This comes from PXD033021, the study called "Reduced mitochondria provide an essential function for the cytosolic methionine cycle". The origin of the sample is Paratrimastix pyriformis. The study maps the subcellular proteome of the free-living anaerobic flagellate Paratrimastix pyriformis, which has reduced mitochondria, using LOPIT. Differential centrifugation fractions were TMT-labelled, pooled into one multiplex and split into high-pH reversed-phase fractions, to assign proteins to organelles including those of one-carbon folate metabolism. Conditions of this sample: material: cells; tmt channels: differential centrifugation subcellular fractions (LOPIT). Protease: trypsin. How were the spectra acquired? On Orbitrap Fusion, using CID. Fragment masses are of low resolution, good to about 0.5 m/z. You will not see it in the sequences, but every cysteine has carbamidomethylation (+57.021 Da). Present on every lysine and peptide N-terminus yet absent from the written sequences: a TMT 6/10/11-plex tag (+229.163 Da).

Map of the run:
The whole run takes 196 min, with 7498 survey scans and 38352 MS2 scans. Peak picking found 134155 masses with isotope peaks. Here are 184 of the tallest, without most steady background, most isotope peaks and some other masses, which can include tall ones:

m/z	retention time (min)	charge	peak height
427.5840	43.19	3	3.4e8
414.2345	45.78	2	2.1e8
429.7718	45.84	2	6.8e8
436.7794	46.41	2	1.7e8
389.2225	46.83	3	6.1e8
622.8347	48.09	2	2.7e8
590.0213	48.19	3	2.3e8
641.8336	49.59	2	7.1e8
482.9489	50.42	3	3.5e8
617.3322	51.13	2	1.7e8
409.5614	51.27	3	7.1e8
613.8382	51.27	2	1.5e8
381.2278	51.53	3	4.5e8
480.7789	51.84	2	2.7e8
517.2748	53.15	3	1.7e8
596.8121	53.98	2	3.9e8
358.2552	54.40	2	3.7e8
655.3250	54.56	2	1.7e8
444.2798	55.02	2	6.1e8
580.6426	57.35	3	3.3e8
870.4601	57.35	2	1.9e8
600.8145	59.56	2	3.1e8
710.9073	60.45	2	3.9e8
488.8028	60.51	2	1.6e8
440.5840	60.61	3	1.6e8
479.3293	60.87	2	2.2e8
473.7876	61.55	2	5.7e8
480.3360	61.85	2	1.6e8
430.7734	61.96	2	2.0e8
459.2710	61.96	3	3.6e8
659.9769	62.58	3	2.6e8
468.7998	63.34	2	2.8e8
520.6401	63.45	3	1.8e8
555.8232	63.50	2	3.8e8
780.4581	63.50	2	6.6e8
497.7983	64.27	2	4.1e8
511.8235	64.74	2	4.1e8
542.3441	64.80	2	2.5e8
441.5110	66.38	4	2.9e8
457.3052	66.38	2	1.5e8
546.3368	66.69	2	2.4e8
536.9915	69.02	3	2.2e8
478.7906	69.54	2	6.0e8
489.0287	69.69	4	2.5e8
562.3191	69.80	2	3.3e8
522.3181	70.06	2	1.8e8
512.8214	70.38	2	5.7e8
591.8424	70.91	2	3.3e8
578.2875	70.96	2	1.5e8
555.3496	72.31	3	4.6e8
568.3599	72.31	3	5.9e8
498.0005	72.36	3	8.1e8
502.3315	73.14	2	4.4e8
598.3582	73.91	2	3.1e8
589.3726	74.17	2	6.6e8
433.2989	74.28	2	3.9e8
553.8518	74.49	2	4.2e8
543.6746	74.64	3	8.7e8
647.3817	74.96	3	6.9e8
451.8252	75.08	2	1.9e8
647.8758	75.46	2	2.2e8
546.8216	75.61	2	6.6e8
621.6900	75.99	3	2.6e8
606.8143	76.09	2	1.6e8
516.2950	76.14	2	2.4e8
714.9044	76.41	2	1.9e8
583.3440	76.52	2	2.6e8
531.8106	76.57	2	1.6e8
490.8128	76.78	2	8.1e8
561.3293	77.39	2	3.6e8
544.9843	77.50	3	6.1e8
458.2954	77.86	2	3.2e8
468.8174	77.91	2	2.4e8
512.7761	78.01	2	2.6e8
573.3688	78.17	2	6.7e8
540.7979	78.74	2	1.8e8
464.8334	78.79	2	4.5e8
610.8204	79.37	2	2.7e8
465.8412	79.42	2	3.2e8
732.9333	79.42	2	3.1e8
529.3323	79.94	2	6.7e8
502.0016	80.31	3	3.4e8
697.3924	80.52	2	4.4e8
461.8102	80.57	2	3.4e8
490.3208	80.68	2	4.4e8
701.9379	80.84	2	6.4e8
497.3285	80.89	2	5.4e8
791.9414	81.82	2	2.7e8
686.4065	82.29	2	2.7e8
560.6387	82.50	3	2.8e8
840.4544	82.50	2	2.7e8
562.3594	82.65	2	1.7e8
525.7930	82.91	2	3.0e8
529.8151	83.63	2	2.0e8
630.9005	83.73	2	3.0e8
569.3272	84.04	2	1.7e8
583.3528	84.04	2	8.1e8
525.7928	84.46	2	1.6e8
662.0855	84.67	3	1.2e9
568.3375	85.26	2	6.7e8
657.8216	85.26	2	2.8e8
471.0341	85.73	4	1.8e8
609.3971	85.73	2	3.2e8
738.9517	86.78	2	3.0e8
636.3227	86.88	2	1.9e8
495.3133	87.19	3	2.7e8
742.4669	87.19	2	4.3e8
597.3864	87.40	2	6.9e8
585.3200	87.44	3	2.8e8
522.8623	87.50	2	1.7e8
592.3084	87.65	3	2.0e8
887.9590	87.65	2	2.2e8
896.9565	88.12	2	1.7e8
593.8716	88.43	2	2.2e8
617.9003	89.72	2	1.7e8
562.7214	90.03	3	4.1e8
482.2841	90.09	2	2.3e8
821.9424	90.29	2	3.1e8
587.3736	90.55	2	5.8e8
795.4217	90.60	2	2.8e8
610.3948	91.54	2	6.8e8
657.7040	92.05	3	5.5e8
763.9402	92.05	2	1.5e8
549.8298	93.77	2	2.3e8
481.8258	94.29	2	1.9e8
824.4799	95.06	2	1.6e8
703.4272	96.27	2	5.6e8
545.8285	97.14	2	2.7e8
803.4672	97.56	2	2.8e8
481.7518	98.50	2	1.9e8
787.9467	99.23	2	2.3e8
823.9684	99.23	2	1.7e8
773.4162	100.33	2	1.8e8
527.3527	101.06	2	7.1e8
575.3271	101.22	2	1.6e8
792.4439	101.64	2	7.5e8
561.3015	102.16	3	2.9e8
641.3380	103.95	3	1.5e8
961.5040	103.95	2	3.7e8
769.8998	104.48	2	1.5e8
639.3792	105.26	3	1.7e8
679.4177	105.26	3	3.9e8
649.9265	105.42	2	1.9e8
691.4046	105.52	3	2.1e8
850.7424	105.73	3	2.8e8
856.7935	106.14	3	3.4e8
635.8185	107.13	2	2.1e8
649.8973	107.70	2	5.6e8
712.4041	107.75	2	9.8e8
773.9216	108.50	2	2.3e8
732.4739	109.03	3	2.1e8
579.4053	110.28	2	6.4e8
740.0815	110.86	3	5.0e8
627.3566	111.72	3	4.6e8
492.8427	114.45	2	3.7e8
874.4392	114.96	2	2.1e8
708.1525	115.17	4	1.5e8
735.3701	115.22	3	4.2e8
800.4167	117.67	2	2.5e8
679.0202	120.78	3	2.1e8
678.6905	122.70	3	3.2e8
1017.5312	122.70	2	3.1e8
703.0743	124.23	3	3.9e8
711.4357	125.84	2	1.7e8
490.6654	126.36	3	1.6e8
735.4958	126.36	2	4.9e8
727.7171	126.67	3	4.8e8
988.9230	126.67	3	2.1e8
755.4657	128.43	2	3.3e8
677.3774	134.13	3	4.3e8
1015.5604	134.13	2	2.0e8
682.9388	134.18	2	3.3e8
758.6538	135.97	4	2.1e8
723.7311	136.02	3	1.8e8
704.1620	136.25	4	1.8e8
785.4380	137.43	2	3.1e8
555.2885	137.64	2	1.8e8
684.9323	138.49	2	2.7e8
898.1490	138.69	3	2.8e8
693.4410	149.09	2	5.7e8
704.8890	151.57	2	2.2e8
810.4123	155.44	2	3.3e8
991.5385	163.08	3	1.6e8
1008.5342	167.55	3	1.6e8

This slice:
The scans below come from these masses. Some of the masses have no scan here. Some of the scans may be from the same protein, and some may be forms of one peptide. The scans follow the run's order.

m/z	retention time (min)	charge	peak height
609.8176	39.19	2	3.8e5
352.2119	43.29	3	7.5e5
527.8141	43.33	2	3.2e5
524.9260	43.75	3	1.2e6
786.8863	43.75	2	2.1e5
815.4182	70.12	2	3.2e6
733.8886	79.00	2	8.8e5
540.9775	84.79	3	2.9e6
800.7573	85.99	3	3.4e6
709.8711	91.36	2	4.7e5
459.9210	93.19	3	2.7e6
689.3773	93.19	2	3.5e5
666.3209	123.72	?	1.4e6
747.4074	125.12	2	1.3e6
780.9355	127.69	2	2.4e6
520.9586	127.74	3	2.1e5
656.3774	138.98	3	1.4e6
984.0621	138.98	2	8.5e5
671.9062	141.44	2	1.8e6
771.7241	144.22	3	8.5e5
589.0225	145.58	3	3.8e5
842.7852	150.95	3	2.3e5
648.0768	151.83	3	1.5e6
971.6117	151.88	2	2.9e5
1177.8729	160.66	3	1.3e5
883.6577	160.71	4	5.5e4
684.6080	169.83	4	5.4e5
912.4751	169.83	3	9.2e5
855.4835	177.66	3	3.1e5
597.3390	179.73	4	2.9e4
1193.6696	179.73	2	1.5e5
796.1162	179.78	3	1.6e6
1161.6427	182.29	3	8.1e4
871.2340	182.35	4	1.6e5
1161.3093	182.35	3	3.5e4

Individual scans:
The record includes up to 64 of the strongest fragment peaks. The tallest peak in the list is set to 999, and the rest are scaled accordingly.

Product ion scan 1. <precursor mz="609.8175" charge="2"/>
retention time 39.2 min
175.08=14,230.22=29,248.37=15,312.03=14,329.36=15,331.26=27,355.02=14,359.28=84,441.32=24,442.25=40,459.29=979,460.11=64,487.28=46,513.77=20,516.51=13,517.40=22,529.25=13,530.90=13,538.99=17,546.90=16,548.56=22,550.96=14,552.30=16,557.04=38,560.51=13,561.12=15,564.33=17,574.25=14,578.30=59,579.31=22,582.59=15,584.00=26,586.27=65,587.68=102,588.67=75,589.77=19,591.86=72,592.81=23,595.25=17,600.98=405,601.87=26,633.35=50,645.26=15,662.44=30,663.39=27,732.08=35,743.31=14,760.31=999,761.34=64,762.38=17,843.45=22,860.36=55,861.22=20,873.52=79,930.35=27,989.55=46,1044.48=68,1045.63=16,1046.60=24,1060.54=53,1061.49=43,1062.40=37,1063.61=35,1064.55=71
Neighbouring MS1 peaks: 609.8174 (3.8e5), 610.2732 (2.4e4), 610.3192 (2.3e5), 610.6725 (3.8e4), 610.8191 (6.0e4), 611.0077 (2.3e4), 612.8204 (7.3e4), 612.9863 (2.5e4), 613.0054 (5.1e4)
ID: EQTGDLGNR
How sure: 99%
Fragment annotation: 760.31: b5+, 459.29: y4+, 600.98: precursor-H2O++, 359.28: b1+, 873.52: b6+, 1044.48: b8+, 460.11: y4+ iso1, 761.34: b5+ iso1, 860.36: y8+, 487.28: b2+, 442.25: y4-NH3+, 230.22: y4++, 331.26: a1+, 930.35: b7+, 843.45: y8-NH3+, 861.22: y8+ iso1, 1045.63: b8+ iso1

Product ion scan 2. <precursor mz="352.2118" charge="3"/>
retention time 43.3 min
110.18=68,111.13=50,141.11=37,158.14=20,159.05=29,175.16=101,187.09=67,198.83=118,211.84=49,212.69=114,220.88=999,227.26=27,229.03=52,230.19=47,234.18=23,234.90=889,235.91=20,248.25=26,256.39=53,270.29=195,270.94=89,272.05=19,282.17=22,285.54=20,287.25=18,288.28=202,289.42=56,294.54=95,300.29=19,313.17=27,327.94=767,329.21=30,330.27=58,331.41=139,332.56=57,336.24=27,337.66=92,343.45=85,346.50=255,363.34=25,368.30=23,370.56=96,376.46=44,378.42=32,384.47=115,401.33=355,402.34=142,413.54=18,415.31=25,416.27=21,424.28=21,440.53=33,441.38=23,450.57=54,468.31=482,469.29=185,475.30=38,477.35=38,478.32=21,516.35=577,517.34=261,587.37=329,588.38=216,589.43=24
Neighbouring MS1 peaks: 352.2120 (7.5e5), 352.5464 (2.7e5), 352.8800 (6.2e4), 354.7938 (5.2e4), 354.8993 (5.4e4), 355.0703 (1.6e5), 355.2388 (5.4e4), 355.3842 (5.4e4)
ID: THADILR
How sure: 99%
Fragment annotation: 234.90: b2++, 327.94: b4++, 516.35: y4+, 468.31: b2+, 401.33: y3+, 587.37: y5+, 517.34: y4+ iso1, 346.50: precursor-H2O+++, 288.28: y2+, 270.29: b3++ or y2-H2O+, 469.29: b2+ iso1, 384.47: b5++, 175.16: y1+, 294.54: y5++, 110.18: imm(H), 158.14: y1-NH3+

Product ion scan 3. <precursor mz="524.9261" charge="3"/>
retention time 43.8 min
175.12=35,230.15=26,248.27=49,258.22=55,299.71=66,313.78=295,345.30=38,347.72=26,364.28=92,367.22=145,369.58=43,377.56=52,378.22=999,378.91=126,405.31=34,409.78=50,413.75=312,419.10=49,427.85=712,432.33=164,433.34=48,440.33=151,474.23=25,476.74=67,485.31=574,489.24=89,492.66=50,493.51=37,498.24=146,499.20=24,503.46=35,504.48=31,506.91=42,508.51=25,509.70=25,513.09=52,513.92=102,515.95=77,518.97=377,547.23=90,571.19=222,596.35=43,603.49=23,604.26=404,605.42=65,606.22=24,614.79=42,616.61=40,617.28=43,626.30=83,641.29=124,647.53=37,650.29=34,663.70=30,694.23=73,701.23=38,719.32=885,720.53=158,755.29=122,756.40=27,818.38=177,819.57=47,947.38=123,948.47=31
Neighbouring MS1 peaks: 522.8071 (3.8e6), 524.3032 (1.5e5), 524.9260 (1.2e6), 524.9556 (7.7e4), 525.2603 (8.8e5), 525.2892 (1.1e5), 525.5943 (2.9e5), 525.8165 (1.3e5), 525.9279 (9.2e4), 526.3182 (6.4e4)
ID: HMQEVDGDSAVR
How sure: 99%
Fragment annotation: 378.22: b4++, 719.32: y7+, 427.85: b5++, 485.31: b6++, 604.26: y6+, 518.97: precursor-H2O+++, 313.78: b3++, 571.19: b8++, 818.38: y8+, 432.33: y4+, 498.24: b2+, 367.22: b1+, 641.29: b10-H2O++, 947.38: y9+, 755.29: b4+, 513.92: b7++, 547.23: y5+, 626.30: b3+, 605.42: y6+ iso1, 409.78: y8++, 433.34: y4+ iso1, 819.57: y8+ iso1, 614.79: b9++, 345.30: y3+, 175.12: y1+, 650.29: b10++, 948.47: y9+ iso1, 756.40: b4+ iso1, 474.23: y9++, 499.20: b2+ iso1

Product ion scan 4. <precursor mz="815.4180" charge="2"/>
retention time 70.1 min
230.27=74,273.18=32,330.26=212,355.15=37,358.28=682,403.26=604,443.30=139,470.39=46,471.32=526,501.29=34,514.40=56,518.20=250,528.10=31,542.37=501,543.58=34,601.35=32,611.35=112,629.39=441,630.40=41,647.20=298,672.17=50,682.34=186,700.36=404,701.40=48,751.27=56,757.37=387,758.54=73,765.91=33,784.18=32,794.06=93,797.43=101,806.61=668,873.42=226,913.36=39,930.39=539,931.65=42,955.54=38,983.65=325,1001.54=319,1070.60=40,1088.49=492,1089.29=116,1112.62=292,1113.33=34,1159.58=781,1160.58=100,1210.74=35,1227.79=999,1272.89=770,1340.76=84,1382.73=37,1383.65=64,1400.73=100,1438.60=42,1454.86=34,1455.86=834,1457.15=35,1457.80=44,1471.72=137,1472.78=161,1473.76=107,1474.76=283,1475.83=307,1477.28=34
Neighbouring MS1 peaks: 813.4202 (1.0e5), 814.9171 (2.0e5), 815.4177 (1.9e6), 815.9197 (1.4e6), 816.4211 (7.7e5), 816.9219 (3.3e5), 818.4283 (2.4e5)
ID: QIASAGPEEDIDR
How sure: 99%
Fragment annotation: 1455.86: b12+, 1159.58: y11+, 358.28: b1+, 806.61: precursor-H2O++, 403.26: y3+, 930.39: y8+, 471.32: b2+, 542.37: b3+, 1088.49: y10+, 629.39: b4+, 700.36: b5+, 757.37: b6+, 983.65: b8+, 1001.54: y9+, 647.20: y5+, 1112.62: b9+, 518.20: y4+, 873.42: y7+, 330.26: a1+, 682.34: b5-H2O+, 443.30: a2+, 1089.29: y10+ iso1, 611.35: b4-H2O+, 1160.58: y11+ iso1, 1340.76: b11+, 758.54: b6+ iso1, 514.40: a3+, 701.40: b5+ iso1, 1438.60: b12-NH3+, 630.40: b4+ iso1, 1070.60: y10-H2O+, 913.36: y8-NH3+, 955.54: a8+, 1210.74: b10-NH3+, 273.18: y2-NH3+, 601.35: a4+

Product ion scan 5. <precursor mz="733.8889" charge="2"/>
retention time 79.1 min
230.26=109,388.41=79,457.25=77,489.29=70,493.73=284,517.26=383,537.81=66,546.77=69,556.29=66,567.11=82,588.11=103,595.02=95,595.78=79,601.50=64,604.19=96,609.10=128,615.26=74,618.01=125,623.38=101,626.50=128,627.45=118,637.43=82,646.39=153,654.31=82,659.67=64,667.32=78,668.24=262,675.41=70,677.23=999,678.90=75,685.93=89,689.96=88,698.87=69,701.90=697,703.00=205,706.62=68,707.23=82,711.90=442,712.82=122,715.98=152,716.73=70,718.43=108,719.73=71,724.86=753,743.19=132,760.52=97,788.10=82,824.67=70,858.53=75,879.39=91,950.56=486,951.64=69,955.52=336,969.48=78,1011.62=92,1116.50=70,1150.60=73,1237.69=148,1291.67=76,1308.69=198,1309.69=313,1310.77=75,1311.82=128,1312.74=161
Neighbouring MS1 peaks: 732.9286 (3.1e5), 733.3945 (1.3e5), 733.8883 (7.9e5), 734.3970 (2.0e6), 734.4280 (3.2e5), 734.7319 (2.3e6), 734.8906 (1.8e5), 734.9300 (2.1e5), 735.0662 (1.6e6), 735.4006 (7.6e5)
ID: SAESRPEFTTI
How sure: 95%
Fragment annotation: 724.86: precursor-H2O++, 950.56: y8+, 517.26: b3+, 493.73: b7++, 618.01: b9++, 760.52: b5+, 604.19: b4+, 707.23: y6+, 388.41: b2+, 969.48: b7-NH3+, 1150.60: y10+, 1116.50: b8-NH3+, 489.29: a3+, 951.64: y8+ iso1

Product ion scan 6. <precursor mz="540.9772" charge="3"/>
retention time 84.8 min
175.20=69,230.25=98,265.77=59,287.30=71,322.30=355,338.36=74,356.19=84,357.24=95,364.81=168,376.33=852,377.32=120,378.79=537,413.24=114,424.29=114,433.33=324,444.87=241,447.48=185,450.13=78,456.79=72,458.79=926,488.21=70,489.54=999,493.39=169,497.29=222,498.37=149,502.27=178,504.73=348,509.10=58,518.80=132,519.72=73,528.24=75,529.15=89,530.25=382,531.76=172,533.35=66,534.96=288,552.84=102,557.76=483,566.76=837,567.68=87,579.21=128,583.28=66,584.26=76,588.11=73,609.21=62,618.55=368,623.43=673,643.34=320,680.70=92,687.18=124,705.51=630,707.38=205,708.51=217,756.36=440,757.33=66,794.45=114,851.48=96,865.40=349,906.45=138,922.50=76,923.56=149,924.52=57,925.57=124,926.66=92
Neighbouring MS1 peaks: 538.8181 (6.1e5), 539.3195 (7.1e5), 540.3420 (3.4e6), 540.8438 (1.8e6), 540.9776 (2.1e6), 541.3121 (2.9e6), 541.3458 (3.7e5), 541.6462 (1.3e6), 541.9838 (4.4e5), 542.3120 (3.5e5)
ID: YHLLCSELK
How sure: 99%
Fragment annotation: 489.54: y2+, 458.79: b5++, 376.33: y1+, 566.76: b7++, 623.43: b8++, 705.51: y4+, 378.79: b4++, 756.36: b4+, 530.25: b2+, 618.55: y3+, 322.30: b3++, 865.40: y5+, 433.33: y5++, 643.34: b3+, 502.27: b6++ or a2+, 493.39: b6-H2O++, 377.32: y1+ iso1, 757.33: b4+ iso1, 265.77: b2++

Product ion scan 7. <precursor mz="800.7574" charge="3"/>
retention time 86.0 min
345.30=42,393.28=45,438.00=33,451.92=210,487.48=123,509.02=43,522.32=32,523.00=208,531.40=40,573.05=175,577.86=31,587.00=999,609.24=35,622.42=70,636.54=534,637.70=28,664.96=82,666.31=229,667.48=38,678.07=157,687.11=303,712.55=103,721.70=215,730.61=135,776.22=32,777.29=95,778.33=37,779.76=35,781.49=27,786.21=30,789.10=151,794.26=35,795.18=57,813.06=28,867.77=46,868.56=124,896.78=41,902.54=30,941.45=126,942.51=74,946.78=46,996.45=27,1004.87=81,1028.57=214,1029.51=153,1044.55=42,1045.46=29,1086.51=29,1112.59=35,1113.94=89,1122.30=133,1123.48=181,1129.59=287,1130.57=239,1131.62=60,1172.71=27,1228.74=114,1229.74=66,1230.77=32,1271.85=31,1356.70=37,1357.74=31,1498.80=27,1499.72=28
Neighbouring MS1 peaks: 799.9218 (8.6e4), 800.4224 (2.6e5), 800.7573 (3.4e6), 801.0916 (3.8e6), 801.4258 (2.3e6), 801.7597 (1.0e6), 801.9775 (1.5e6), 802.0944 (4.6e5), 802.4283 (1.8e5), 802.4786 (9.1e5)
ID: DKAEAAQVTSFQGSEFAR
How sure: 99%
Fragment annotation: 587.00: b7++, 636.54: b8++, 687.11: b9++, 1129.59: y10+, 1130.57: y10+ iso1, 666.31: y6+, 721.70: b10-H2O++, 1028.57: y9+ or y17++, 451.92: b4++, 523.00: b6++, 678.07: b9-H2O++, 730.61: b10++, 941.45: y8+, 487.48: b5++, 1228.74: y11+, 777.29: y7-NH3+, 1113.94: b17++, 1004.87: b15++, 942.51: y8+ iso1, 1229.74: y11+ iso1, 393.28: y3+, 1044.55: b6+, 345.30: b1+, 896.78: b13++, 667.48: y6+ iso1, 778.33: y7-NH3+ iso1, 1356.70: y12+, 794.26: y7+, 1112.59: y10-NH3+, 609.24: y5+, 522.32: y4+, 1357.74: y12+ iso1, 1271.85: b8+, 902.54: b4+, 1045.46: b6+ iso1, 1499.72: y14+ iso1, 1172.71: b7+, 1498.80: y14+

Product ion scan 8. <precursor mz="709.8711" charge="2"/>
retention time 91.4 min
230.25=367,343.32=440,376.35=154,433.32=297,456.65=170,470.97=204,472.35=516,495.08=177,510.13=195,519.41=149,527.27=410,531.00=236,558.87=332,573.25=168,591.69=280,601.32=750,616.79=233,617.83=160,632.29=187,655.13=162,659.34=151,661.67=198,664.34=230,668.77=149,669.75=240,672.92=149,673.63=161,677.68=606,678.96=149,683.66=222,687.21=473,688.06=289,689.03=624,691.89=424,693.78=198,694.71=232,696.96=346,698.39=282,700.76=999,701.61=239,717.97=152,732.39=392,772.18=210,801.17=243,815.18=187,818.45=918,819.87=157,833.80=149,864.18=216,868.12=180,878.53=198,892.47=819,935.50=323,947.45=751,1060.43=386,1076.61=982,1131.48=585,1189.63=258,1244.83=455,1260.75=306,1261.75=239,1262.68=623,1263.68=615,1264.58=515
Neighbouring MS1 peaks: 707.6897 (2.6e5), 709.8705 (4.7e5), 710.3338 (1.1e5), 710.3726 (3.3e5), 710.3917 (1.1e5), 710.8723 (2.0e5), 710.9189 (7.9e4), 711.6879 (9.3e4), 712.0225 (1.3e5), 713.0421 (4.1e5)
ID: LEEMCPAAIR
How sure: 99%
Fragment annotation: 700.76: precursor-H2O++, 1076.61: y9+, 818.45: y7+, 892.47: b5+, 947.45: y8+, 601.32: b3+, 1131.48: b8+, 472.35: b2+, 687.21: y6+, 1244.83: b9+, 343.32: b1+, 527.27: y5+, 732.39: b4+, 1060.43: b7+, 573.25: a3+

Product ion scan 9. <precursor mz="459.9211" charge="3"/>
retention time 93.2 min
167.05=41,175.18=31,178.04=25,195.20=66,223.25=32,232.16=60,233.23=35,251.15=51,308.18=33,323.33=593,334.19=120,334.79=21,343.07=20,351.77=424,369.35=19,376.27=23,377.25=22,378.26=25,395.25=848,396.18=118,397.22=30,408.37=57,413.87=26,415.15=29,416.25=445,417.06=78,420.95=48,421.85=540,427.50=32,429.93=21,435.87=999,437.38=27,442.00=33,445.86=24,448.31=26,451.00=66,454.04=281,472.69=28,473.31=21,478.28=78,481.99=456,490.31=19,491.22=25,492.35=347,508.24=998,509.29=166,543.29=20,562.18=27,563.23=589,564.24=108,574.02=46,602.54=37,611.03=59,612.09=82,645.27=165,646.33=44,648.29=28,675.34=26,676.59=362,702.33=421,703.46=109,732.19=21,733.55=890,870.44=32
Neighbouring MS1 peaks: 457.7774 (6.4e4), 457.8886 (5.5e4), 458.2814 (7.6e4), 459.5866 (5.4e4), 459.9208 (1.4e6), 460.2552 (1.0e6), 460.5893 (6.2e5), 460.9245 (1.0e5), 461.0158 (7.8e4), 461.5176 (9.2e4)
ID: ADFIGHLYGR
How sure: 99%
Fragment annotation: 435.87: b6++, 508.24: y4+, 733.55: b5+, 395.25: y3+, 323.33: y5++, 563.23: b3+, 481.99: y8++, 416.25: b2+, 351.77: y6++, 702.33: y6+, 676.59: b4+, 492.35: b7++, 454.04: precursor-H2O+++, 509.29: y4+ iso1, 645.27: y5+, 396.18: y3+ iso1, 703.46: y6+ iso1, 564.24: b3+ iso1, 417.06: b2+ iso1, 232.16: y2+, 408.37: y7++, 646.33: y5+ iso1, 870.44: b6+, 175.18: y1+, 490.31: y4-H2O+

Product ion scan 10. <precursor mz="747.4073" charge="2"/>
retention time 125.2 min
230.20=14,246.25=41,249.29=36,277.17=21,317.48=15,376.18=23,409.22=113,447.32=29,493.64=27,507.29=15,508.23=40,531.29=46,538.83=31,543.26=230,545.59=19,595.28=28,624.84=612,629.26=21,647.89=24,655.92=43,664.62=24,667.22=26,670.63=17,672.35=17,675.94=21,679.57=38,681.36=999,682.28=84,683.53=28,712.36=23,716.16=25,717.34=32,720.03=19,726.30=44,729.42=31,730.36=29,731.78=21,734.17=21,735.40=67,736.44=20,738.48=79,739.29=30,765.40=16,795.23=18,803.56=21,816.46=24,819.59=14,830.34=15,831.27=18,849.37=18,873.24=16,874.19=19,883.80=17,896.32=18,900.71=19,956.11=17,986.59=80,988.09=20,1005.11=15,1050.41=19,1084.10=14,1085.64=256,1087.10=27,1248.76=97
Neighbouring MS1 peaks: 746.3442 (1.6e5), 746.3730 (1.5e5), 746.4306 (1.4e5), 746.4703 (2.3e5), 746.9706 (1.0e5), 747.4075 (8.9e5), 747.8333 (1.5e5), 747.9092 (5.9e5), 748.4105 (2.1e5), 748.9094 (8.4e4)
ID: no peptide assigned

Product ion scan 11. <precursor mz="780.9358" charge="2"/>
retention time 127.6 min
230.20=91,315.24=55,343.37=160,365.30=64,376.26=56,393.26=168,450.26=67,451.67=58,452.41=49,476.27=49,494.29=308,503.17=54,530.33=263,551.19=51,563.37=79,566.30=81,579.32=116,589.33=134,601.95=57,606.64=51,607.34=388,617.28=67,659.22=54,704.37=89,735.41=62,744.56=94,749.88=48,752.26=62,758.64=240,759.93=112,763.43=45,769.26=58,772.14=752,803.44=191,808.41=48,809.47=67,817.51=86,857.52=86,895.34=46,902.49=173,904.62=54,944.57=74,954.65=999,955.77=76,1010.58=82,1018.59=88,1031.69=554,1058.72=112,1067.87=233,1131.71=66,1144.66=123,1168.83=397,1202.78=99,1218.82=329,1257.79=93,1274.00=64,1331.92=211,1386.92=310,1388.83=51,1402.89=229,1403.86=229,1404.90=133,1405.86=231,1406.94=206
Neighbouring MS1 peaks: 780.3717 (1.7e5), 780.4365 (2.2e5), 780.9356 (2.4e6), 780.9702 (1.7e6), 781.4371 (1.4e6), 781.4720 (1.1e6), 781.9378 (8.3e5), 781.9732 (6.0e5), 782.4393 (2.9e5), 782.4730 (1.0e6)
ID: LCNSVVELLER
How sure: 99%
Fragment annotation: 772.14: precursor-H2O++, 1031.69: b7+, 1218.82: y10+, 1386.92: b10+, 530.33: y4+, 758.64: y6+, 803.44: b5+, 902.49: b6+, 343.37: b1+, 589.33: a3+, 1144.66: b8+, 1058.72: y9+, 1257.79: b9+, 704.37: b4+, 857.52: y7+, 944.57: y8+, 617.28: b3+, 315.24: a1+

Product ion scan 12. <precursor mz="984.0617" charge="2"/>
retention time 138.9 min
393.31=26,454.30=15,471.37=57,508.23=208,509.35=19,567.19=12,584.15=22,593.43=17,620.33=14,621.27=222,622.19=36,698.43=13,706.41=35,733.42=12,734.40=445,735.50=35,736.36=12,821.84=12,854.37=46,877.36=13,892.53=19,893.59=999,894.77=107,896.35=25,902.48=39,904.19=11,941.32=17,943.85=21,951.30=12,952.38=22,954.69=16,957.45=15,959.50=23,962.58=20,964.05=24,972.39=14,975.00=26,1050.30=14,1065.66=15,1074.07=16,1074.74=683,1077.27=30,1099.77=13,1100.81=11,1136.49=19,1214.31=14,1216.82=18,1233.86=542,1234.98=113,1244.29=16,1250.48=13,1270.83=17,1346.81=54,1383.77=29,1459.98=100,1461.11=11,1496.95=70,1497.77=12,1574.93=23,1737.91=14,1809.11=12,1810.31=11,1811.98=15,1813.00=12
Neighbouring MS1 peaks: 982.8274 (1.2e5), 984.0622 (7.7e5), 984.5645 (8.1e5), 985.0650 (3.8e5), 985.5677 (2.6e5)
ID: YDLLPAGDPVLLPQAR
How sure: 99%
Fragment annotation: 893.59: y8+, 1074.74: b8+, 1233.86: y12+, 734.40: b4+, 621.27: b3+, 508.23: b2+, 1234.98: y12+ iso1, 894.77: y8+ iso1, 1459.98: y14+, 1496.95: b12+, 471.37: y4+, 1346.81: y13+, 902.48: b6+, 622.19: b3+ iso1, 735.50: b4+ iso1, 706.41: a4+, 1383.77: b11+, 393.31: b1+, 975.00: precursor-H2O++, 959.50: b7+, 1574.93: y15+, 584.15: y5+, 509.35: b2+ iso1, 1497.77: b12+ iso1, 1461.11: y14+ iso1

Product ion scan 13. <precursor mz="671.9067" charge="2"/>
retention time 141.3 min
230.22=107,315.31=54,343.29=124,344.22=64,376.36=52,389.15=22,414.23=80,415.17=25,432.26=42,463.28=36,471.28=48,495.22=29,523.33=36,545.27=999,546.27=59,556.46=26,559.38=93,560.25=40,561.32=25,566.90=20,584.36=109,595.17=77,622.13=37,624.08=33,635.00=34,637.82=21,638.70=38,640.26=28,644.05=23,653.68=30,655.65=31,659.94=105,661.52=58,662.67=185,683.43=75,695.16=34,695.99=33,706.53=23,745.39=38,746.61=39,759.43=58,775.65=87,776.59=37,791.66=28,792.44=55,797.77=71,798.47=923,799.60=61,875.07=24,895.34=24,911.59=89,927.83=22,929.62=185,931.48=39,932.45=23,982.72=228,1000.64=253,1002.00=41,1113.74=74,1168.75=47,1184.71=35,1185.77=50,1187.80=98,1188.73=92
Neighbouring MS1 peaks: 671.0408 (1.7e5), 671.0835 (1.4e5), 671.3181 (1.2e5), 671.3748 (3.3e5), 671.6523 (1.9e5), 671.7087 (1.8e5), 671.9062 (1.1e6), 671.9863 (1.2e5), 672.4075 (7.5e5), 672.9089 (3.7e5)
ID: LAGLVDLAWR
How sure: 99%
Fragment annotation: 545.27: y4+, 798.47: b6+, 1000.64: y9+, 982.72: b8+, 929.62: y8+, 662.67: precursor-H2O++, 343.29: b1+, 584.36: b4+, 911.59: b7+, 683.43: b5+, 799.60: b6+ iso1, 546.27: y4+ iso1, 759.43: y6+, 315.31: a1+, 471.28: b3+, 1168.75: b9+, 432.26: y3+, 556.46: a4+

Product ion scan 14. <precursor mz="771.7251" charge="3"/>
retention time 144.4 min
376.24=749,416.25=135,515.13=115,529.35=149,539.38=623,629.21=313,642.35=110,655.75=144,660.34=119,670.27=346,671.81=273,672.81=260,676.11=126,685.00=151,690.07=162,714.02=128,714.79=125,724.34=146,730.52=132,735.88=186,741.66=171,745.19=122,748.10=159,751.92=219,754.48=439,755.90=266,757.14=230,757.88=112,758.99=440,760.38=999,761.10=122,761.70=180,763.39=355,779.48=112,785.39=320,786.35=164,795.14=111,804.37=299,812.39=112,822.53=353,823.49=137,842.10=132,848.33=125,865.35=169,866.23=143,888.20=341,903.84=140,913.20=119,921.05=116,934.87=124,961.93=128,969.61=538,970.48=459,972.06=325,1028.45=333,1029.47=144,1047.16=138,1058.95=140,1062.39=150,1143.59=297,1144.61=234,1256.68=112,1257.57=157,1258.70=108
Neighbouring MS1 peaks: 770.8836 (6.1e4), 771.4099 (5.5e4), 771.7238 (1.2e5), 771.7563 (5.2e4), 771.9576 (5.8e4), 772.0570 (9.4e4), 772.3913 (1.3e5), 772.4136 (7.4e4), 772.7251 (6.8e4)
ID: VEMYLYDLSGQDMYK
How sure: 99%
Fragment annotation: 376.24: y1+, 539.38: y2+, 969.61: b14++, 822.53: b12++, 670.27: y3+, 888.20: b13++, 1028.45: b6+, 785.39: y4+, 629.21: b8++, 1143.59: b7+, 1144.61: b7+ iso1, 865.35: b5+, 786.35: y4+ iso1, 529.35: y7++, 1029.47: b6+ iso1, 1256.68: b8+

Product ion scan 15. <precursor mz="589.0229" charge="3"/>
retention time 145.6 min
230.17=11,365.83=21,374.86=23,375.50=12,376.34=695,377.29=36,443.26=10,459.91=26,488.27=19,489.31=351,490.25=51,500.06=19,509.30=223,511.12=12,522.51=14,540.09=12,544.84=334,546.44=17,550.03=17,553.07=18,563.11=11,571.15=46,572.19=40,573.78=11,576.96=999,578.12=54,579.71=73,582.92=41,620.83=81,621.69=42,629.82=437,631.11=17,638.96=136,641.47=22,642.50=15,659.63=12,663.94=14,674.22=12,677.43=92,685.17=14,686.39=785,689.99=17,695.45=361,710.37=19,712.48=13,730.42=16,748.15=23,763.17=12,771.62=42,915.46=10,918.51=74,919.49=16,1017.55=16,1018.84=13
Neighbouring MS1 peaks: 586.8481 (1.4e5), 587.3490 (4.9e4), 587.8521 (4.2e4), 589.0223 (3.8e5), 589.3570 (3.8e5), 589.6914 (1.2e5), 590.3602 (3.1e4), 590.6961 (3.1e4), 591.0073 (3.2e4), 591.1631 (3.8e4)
ID: IEGLEFVASTLK
How sure: 98%
Fragment annotation: 686.39: b11-H2O++, 376.34: y1+, 629.82: b10-H2O++, 695.45: b11++, 489.31: y2+, 544.84: b8++, 509.30: b7++, 638.96: b10++, 677.43: y4+, 918.51: b6+, 490.25: y2+ iso1, 771.62: b5+, 377.29: y1+ iso1, 459.91: b6++, 374.86: y5++, 919.49: b6+ iso1

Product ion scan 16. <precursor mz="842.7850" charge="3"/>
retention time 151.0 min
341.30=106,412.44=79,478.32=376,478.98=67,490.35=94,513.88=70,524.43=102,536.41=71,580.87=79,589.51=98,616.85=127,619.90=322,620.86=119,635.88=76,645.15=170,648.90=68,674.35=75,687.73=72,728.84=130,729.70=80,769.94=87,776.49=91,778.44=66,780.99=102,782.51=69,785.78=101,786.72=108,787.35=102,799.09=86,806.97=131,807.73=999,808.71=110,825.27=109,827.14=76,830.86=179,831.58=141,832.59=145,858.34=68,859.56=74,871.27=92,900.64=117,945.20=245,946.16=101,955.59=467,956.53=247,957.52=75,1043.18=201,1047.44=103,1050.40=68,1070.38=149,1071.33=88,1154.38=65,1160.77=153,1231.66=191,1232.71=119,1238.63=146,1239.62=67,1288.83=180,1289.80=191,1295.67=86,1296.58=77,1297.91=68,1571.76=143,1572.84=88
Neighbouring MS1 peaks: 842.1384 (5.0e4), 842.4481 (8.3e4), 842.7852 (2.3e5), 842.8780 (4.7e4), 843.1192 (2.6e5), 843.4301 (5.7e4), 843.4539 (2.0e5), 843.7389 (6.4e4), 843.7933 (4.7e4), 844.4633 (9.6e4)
ID: TAVATWMGLAGPADPPSPAFLAR
How sure: 90%
Fragment annotation: 955.59: y9+, 478.32: y9++, 619.90: y12++, 956.53: y9+ iso1, 1231.66: b10+, 1288.83: b11+, 645.15: b11++, 1160.77: b9+, 1070.38: y10+, 1238.63: y12+, 1571.76: b14+, 831.58: a6+, 728.84: b13++, 1232.71: b10+ iso1, 786.72: b14++, 341.30: y3-H2O+, 1047.44: b8+, 524.43: b8++, 1071.33: y10+ iso1, 1572.84: b14+ iso1, 1295.67: y13+, 580.87: b9++, 1296.58: y13+ iso1, 635.88: b11-H2O++, 674.35: y6+, 859.56: b6+, 858.34: y8+, 1239.62: y12+ iso1

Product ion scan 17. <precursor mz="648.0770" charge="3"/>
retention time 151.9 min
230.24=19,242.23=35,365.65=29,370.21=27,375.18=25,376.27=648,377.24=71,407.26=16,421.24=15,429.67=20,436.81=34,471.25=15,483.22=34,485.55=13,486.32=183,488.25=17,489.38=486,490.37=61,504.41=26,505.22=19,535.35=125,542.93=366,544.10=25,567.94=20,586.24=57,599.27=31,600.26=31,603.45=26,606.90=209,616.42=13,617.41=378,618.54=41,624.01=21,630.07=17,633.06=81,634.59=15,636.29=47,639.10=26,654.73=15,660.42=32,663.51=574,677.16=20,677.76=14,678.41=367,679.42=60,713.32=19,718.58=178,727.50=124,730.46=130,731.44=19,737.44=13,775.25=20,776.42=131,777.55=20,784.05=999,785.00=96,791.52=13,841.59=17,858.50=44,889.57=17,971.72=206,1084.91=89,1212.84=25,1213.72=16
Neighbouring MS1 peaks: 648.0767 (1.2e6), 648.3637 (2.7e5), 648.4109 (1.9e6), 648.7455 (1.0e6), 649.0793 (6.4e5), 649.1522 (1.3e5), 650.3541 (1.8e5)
ID: FTSLPPVLQLQLK
How sure: 99%
Fragment annotation: 376.27: y1+, 663.51: b10++, 489.38: y2+, 617.41: y3+, 678.41: b4+, 542.93: b8++, 606.90: b9++, 971.72: y6+ or b7+, 486.32: y6++ or b7++, 718.58: b11-H2O++, 730.46: y4+, 727.50: b11++, 633.06: y9++, 490.37: y2+ iso1, 679.42: b4+ iso1, 858.50: y5+, 618.54: y3+ iso1, 436.81: b6++, 660.42: b4-H2O+, 1212.84: b9+, 731.44: y4+ iso1, 1213.72: b9+ iso1

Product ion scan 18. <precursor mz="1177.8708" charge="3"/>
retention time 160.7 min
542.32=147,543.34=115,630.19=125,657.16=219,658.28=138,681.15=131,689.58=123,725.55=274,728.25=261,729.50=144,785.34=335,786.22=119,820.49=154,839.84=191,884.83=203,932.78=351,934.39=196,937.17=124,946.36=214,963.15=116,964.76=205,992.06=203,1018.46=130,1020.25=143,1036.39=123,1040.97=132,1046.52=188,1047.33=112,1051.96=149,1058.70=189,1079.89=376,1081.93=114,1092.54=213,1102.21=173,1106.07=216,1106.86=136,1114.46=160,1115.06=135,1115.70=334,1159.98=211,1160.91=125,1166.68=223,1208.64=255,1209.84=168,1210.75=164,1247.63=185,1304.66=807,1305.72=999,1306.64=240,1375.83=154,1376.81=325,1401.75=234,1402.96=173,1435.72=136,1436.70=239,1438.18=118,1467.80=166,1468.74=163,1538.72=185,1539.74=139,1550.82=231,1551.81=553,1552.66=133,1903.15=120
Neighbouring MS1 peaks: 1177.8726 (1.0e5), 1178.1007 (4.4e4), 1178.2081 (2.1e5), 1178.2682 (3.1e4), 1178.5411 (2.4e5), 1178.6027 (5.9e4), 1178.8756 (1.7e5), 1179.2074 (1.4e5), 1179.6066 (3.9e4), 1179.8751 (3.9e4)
ID: AQNLEFFETSAATGADVDMPFNSMAN(deam)GFYR
How sure: 95%
Fragment annotation: 1304.66: y11+, 1551.81: y28++, 932.78: b6+ or b16-H2O++, 785.34: b5+, 728.25: y6+, 1208.64: b8+, 1550.82: y13+, 657.16: y5+, 946.36: y8+, 884.83: b15++, 1538.72: b12+, 1467.80: b11+, 1468.74: b11+ iso1, 1114.46: b19++, 542.32: y4+, 1539.74: b12+ iso1, 1435.72: y12+, 786.22: b5+ iso1, 1438.18: b25++

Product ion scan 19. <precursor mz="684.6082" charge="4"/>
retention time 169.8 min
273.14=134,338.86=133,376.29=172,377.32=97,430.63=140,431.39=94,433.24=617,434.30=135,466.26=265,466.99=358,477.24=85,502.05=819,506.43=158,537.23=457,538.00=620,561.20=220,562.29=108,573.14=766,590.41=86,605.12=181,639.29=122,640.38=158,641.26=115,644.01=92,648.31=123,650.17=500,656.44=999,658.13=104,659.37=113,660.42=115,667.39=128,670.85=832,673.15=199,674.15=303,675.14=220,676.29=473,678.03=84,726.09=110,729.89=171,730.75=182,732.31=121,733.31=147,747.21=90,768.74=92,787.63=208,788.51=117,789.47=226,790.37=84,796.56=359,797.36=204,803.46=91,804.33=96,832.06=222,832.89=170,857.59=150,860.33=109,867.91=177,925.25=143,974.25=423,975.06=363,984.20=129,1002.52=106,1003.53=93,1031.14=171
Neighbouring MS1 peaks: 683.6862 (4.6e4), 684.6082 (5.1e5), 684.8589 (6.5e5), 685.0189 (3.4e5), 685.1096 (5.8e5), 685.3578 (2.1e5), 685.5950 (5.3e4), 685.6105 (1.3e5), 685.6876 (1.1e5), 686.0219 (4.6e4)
ID: EMEQIAAAAQDAFQNVLDQGK
How sure: 99%
Fragment annotation: 502.05: y7++ or b7++, 433.24: y2+, 676.29: y4+, 974.25: b16++, 796.56: y12++, 789.47: y5+, 832.06: y13++, 561.20: y3+, 867.91: y14++ or b14++, 376.29: y1+, 729.89: b12++, 434.30: y2+ iso1, 338.86: y4++, 732.31: y11++, 860.33: b5+, 562.29: y3+ iso1, 1002.52: y7+ or b7+, 803.46: b13++, 747.21: b4+, 790.37: y5+ iso1

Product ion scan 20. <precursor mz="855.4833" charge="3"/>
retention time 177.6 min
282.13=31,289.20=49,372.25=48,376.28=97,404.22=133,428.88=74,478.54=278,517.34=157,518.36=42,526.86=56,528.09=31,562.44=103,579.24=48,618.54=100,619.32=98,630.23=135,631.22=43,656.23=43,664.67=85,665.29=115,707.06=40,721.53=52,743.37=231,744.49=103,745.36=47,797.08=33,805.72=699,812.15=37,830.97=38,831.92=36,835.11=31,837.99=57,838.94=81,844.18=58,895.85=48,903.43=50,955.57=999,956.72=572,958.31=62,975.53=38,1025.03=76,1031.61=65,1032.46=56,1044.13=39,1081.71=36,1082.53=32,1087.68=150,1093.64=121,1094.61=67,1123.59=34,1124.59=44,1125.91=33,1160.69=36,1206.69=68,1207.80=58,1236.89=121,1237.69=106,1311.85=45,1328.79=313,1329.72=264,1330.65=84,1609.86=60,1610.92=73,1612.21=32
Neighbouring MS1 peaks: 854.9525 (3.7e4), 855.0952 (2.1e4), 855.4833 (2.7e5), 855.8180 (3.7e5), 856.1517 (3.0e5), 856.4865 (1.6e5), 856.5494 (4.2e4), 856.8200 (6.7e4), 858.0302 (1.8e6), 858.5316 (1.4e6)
ID: SIAELLVPALPAEGACLLLDNR
How sure: 99%
Fragment annotation: 955.57: b7+, 805.72: y15++, 956.72: b7+ iso1, 1328.79: y12+, 478.54: b7++, 1329.72: y12+ iso1, 743.37: y6+ or b5+, 517.34: y4+, 630.23: y5+ or b4+, 404.22: y3+, 1236.89: b10+, 665.29: y12++, 562.44: b9++, 1610.92: y15+ iso1, 1031.61: y9+, 1609.86: y15+, 721.53: y13++, 903.43: y7+, 1124.59: y21++, 518.36: y4+ iso1, 1160.69: y10+, 1123.59: b9+

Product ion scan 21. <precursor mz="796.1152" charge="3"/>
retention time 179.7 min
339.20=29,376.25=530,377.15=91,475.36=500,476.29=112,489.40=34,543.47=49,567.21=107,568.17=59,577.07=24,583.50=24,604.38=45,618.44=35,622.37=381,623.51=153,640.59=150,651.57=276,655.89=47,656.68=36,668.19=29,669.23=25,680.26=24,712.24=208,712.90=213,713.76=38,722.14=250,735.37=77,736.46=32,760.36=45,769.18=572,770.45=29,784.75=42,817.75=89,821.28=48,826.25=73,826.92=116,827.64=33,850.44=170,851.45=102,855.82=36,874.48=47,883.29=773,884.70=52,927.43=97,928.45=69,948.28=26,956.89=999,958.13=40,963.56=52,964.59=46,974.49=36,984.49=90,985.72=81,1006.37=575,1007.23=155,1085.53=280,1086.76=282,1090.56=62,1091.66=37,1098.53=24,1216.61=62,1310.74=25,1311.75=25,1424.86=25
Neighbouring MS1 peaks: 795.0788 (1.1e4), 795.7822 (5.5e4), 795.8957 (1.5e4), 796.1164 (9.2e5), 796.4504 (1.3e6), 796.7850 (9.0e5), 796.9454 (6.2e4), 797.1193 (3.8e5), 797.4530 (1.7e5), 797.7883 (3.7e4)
ID: SFIDEYTPQLIDLFVK
How sure: 99%
Fragment annotation: 956.89: b14++, 883.29: b13++, 1006.37: b15++, 769.18: b11++, 376.25: y1+, 475.36: y2+, 622.37: y3+, 1085.53: b7+, 651.57: y9++, 712.24: b10++, 850.44: y5+, 623.51: y3+ iso1, 826.92: b12++, 476.29: y2+ iso1, 851.45: y5+ iso1, 377.15: y1+ iso1, 984.49: b6+, 735.37: y4+, 963.56: y6+, 821.28: b5+, 655.89: b9++, 604.38: y3-H2O+, 736.46: y4+ iso1, 1311.75: b9+ iso1, 1310.74: b9+

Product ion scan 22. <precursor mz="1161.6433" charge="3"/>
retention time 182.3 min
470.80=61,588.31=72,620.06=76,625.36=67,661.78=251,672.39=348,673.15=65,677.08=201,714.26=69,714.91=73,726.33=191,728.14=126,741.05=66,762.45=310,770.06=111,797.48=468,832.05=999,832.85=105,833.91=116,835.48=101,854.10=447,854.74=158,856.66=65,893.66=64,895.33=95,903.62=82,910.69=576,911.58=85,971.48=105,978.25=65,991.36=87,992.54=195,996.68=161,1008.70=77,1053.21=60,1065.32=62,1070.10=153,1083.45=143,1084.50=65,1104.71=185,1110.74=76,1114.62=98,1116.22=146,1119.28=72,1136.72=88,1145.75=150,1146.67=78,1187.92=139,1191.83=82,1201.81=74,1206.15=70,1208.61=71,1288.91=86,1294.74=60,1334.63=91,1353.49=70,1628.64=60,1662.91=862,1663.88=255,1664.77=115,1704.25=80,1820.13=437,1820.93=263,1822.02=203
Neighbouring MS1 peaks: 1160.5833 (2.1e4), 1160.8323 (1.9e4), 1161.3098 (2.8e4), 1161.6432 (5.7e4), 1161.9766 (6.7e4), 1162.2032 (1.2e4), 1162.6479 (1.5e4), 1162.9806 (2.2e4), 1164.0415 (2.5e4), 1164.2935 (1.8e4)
ID: SPTAQPALDELVAALLPPAPSAANTAIPSLAER via the M+1 peak
How sure: 60%
Fragment annotation: 832.05: y17++, 1662.91: y17+, 910.69: b16++, 797.48: b14++, 854.10: b15++, 1820.13: b16+, 672.39: y6+, 1820.93: b16+ iso1, 1663.88: y17+ iso1, 677.08: b11++, 971.48: y20-H2O++, 1334.63: b11-H2O+, 1110.74: b9+, 1206.15: b23++, 714.26: b5+, 856.66: y8+

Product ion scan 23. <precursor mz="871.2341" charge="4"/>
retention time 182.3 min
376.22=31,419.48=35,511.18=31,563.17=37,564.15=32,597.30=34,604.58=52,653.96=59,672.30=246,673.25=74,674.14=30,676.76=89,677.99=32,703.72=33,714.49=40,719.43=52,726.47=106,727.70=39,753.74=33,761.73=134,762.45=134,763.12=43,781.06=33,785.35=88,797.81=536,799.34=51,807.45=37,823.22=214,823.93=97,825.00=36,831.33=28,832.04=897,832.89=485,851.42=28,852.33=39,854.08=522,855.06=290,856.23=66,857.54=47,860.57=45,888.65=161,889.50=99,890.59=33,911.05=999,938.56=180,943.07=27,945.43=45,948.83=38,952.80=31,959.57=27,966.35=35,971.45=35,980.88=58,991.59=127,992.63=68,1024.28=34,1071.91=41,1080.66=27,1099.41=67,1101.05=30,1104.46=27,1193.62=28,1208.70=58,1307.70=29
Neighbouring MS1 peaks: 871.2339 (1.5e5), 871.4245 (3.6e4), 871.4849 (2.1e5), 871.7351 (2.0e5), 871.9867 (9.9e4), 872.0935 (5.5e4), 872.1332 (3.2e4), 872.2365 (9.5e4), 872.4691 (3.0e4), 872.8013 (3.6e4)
ID: SPTAQPALDELVAALLPPAPSAANTAIPSLAER
How sure: 90%
Fragment annotation: 832.04: y17++, 854.08: b15++, 672.30: y6+, 823.22: y17-H2O++ or y17-NH3++, 888.65: y18++, 726.47: b12++, 676.76: b11++, 785.35: y7+, 673.25: y6+ iso1, 714.49: b5+

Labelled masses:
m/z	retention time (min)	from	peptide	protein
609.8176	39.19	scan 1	EQTGDLGNR	Uncharacterized protein (A0ABQ8UJC3)
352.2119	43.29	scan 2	THADILR	Lupus brain antigen (A0ABQ8UKL9)
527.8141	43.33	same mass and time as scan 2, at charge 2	THADILR	Lupus brain antigen (A0ABQ8UKL9)
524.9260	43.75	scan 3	HMQEVDGDSAVR	Lupus brain antigen (A0ABQ8UKL9)
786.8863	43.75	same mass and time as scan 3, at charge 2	HMQEVDGDSAVR	Lupus brain antigen (A0ABQ8UKL9)
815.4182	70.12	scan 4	QIASAGPEEDIDR	Lupus brain antigen (A0ABQ8UKL9)
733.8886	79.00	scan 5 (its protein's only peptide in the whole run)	SAESRPEFTTI	Uncharacterized protein (A0ABQ8UFM1) (rests on one peptide)
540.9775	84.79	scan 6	YHLLCSELK	Lupus brain antigen (A0ABQ8UKL9)
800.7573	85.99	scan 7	DKAEAAQVTSFQGSEFAR	IFT27 (A0ABQ8UVR8)
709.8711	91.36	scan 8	LEEMCPAAIR	Ribosome-binding protein 1 (A0ABQ8UE16)
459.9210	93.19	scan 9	ADFIGHLYGR	Lupus brain antigen (A0ABQ8UKL9)
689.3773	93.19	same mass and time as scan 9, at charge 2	ADFIGHLYGR	Lupus brain antigen (A0ABQ8UKL9)
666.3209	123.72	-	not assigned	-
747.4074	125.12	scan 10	not assigned	-
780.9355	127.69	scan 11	LCNSVVELLER	Lupus brain antigen (A0ABQ8UKL9)
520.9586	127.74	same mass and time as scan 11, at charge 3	LCNSVVELLER	Lupus brain antigen (A0ABQ8UKL9)
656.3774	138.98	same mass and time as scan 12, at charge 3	YDLLPAGDPVLLPQAR	Lupus brain antigen (A0ABQ8UKL9)
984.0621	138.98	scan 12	YDLLPAGDPVLLPQAR	Lupus brain antigen (A0ABQ8UKL9)
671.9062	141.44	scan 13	LAGLVDLAWR	Lupus brain antigen (A0ABQ8UKL9)
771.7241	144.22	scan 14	VEMYLYDLSGQDMYK	IFT27 (A0ABQ8UVR8)
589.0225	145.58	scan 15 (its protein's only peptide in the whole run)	IEGLEFVASTLK	Dynein axonemal light chain 1 (A0ABQ8U8J6) (rests on one peptide)
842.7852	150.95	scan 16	TAVATWMGLAGPADPPSPAFLAR	Lupus brain antigen (A0ABQ8UKL9)
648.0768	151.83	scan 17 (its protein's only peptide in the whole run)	FTSLPPVLQLQLK	Ubiquitin carboxyl-terminal hydrolase 13 (A0ABQ8U731) (rests on one peptide)
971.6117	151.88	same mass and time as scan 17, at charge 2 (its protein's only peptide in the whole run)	FTSLPPVLQLQLK	Ubiquitin carboxyl-terminal hydrolase 13 (A0ABQ8U731) (rests on one peptide)
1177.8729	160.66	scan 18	AQNLEFFETSAATGADVDMPFNSMAN(deam)GFYR	IFT27 (A0ABQ8UVR8)
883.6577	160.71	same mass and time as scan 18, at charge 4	AQNLEFFETSAATGADVDMPFNSMAN(deam)GFYR	IFT27 (A0ABQ8UVR8)
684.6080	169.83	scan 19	EMEQIAAAAQDAFQNVLDQGK	Uncharacterized protein (A0ABQ8UJC3)
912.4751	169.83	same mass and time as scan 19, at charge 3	EMEQIAAAAQDAFQNVLDQGK	Uncharacterized protein (A0ABQ8UJC3)
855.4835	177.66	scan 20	SIAELLVPALPAEGACLLLDNR	Ribosome-binding protein 1 (A0ABQ8UE16)
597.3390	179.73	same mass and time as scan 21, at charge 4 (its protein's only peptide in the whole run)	SFIDEYTPQLIDLFVK	Proactivator polypeptide (A0ABQ8UK23) (rests on one peptide)
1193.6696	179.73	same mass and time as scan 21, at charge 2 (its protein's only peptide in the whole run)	SFIDEYTPQLIDLFVK	Proactivator polypeptide (A0ABQ8UK23) (rests on one peptide)
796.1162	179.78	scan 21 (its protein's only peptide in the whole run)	SFIDEYTPQLIDLFVK	Proactivator polypeptide (A0ABQ8UK23) (rests on one peptide)
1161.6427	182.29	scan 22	SPTAQPALDELVAALLPPAPSAANTAIPSLAER via the M+1 peak (uncertain)	Lupus brain antigen (A0ABQ8UKL9), if the peptide is right
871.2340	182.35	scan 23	SPTAQPALDELVAALLPPAPSAANTAIPSLAER	Lupus brain antigen (A0ABQ8UKL9)
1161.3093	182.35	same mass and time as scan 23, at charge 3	SPTAQPALDELVAALLPPAPSAANTAIPSLAER	Lupus brain antigen (A0ABQ8UKL9)

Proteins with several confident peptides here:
- Scans 1 and 19: 2 peptides of Uncharacterized protein (PAPYR_7714, A0ABQ8UJC3). These scans cover residues 46-54 and 137-157 of its 216 residues.
- Scans 2, 3, 4, 6, 9, 11, 12, 13, 16 and 23: 10 peptides of Lupus brain antigen (PAPYR_5021, A0ABQ8UKL9). These scans cover residues 546-558, 1044-1053, 1219-1236, 1434-1442, 1706-1738, 1859-1874, 1888-1899, 2157-2166 and 2447-2469 of its 2858 residues. Scan 22 may belong here too.
- Scans 7, 14 and 18: 3 peptides of IFT27 (PAPYR_485, A0ABQ8UVR8). These scans cover residues 182-196 and 250-297 of its 355 residues.
- Scans 8 and 20: 2 peptides of Ribosome-binding protein 1 (PAPYR_9433, A0ABQ8UE16). These scans cover residues 787-808 and 1606-1615 of its 2342 residues.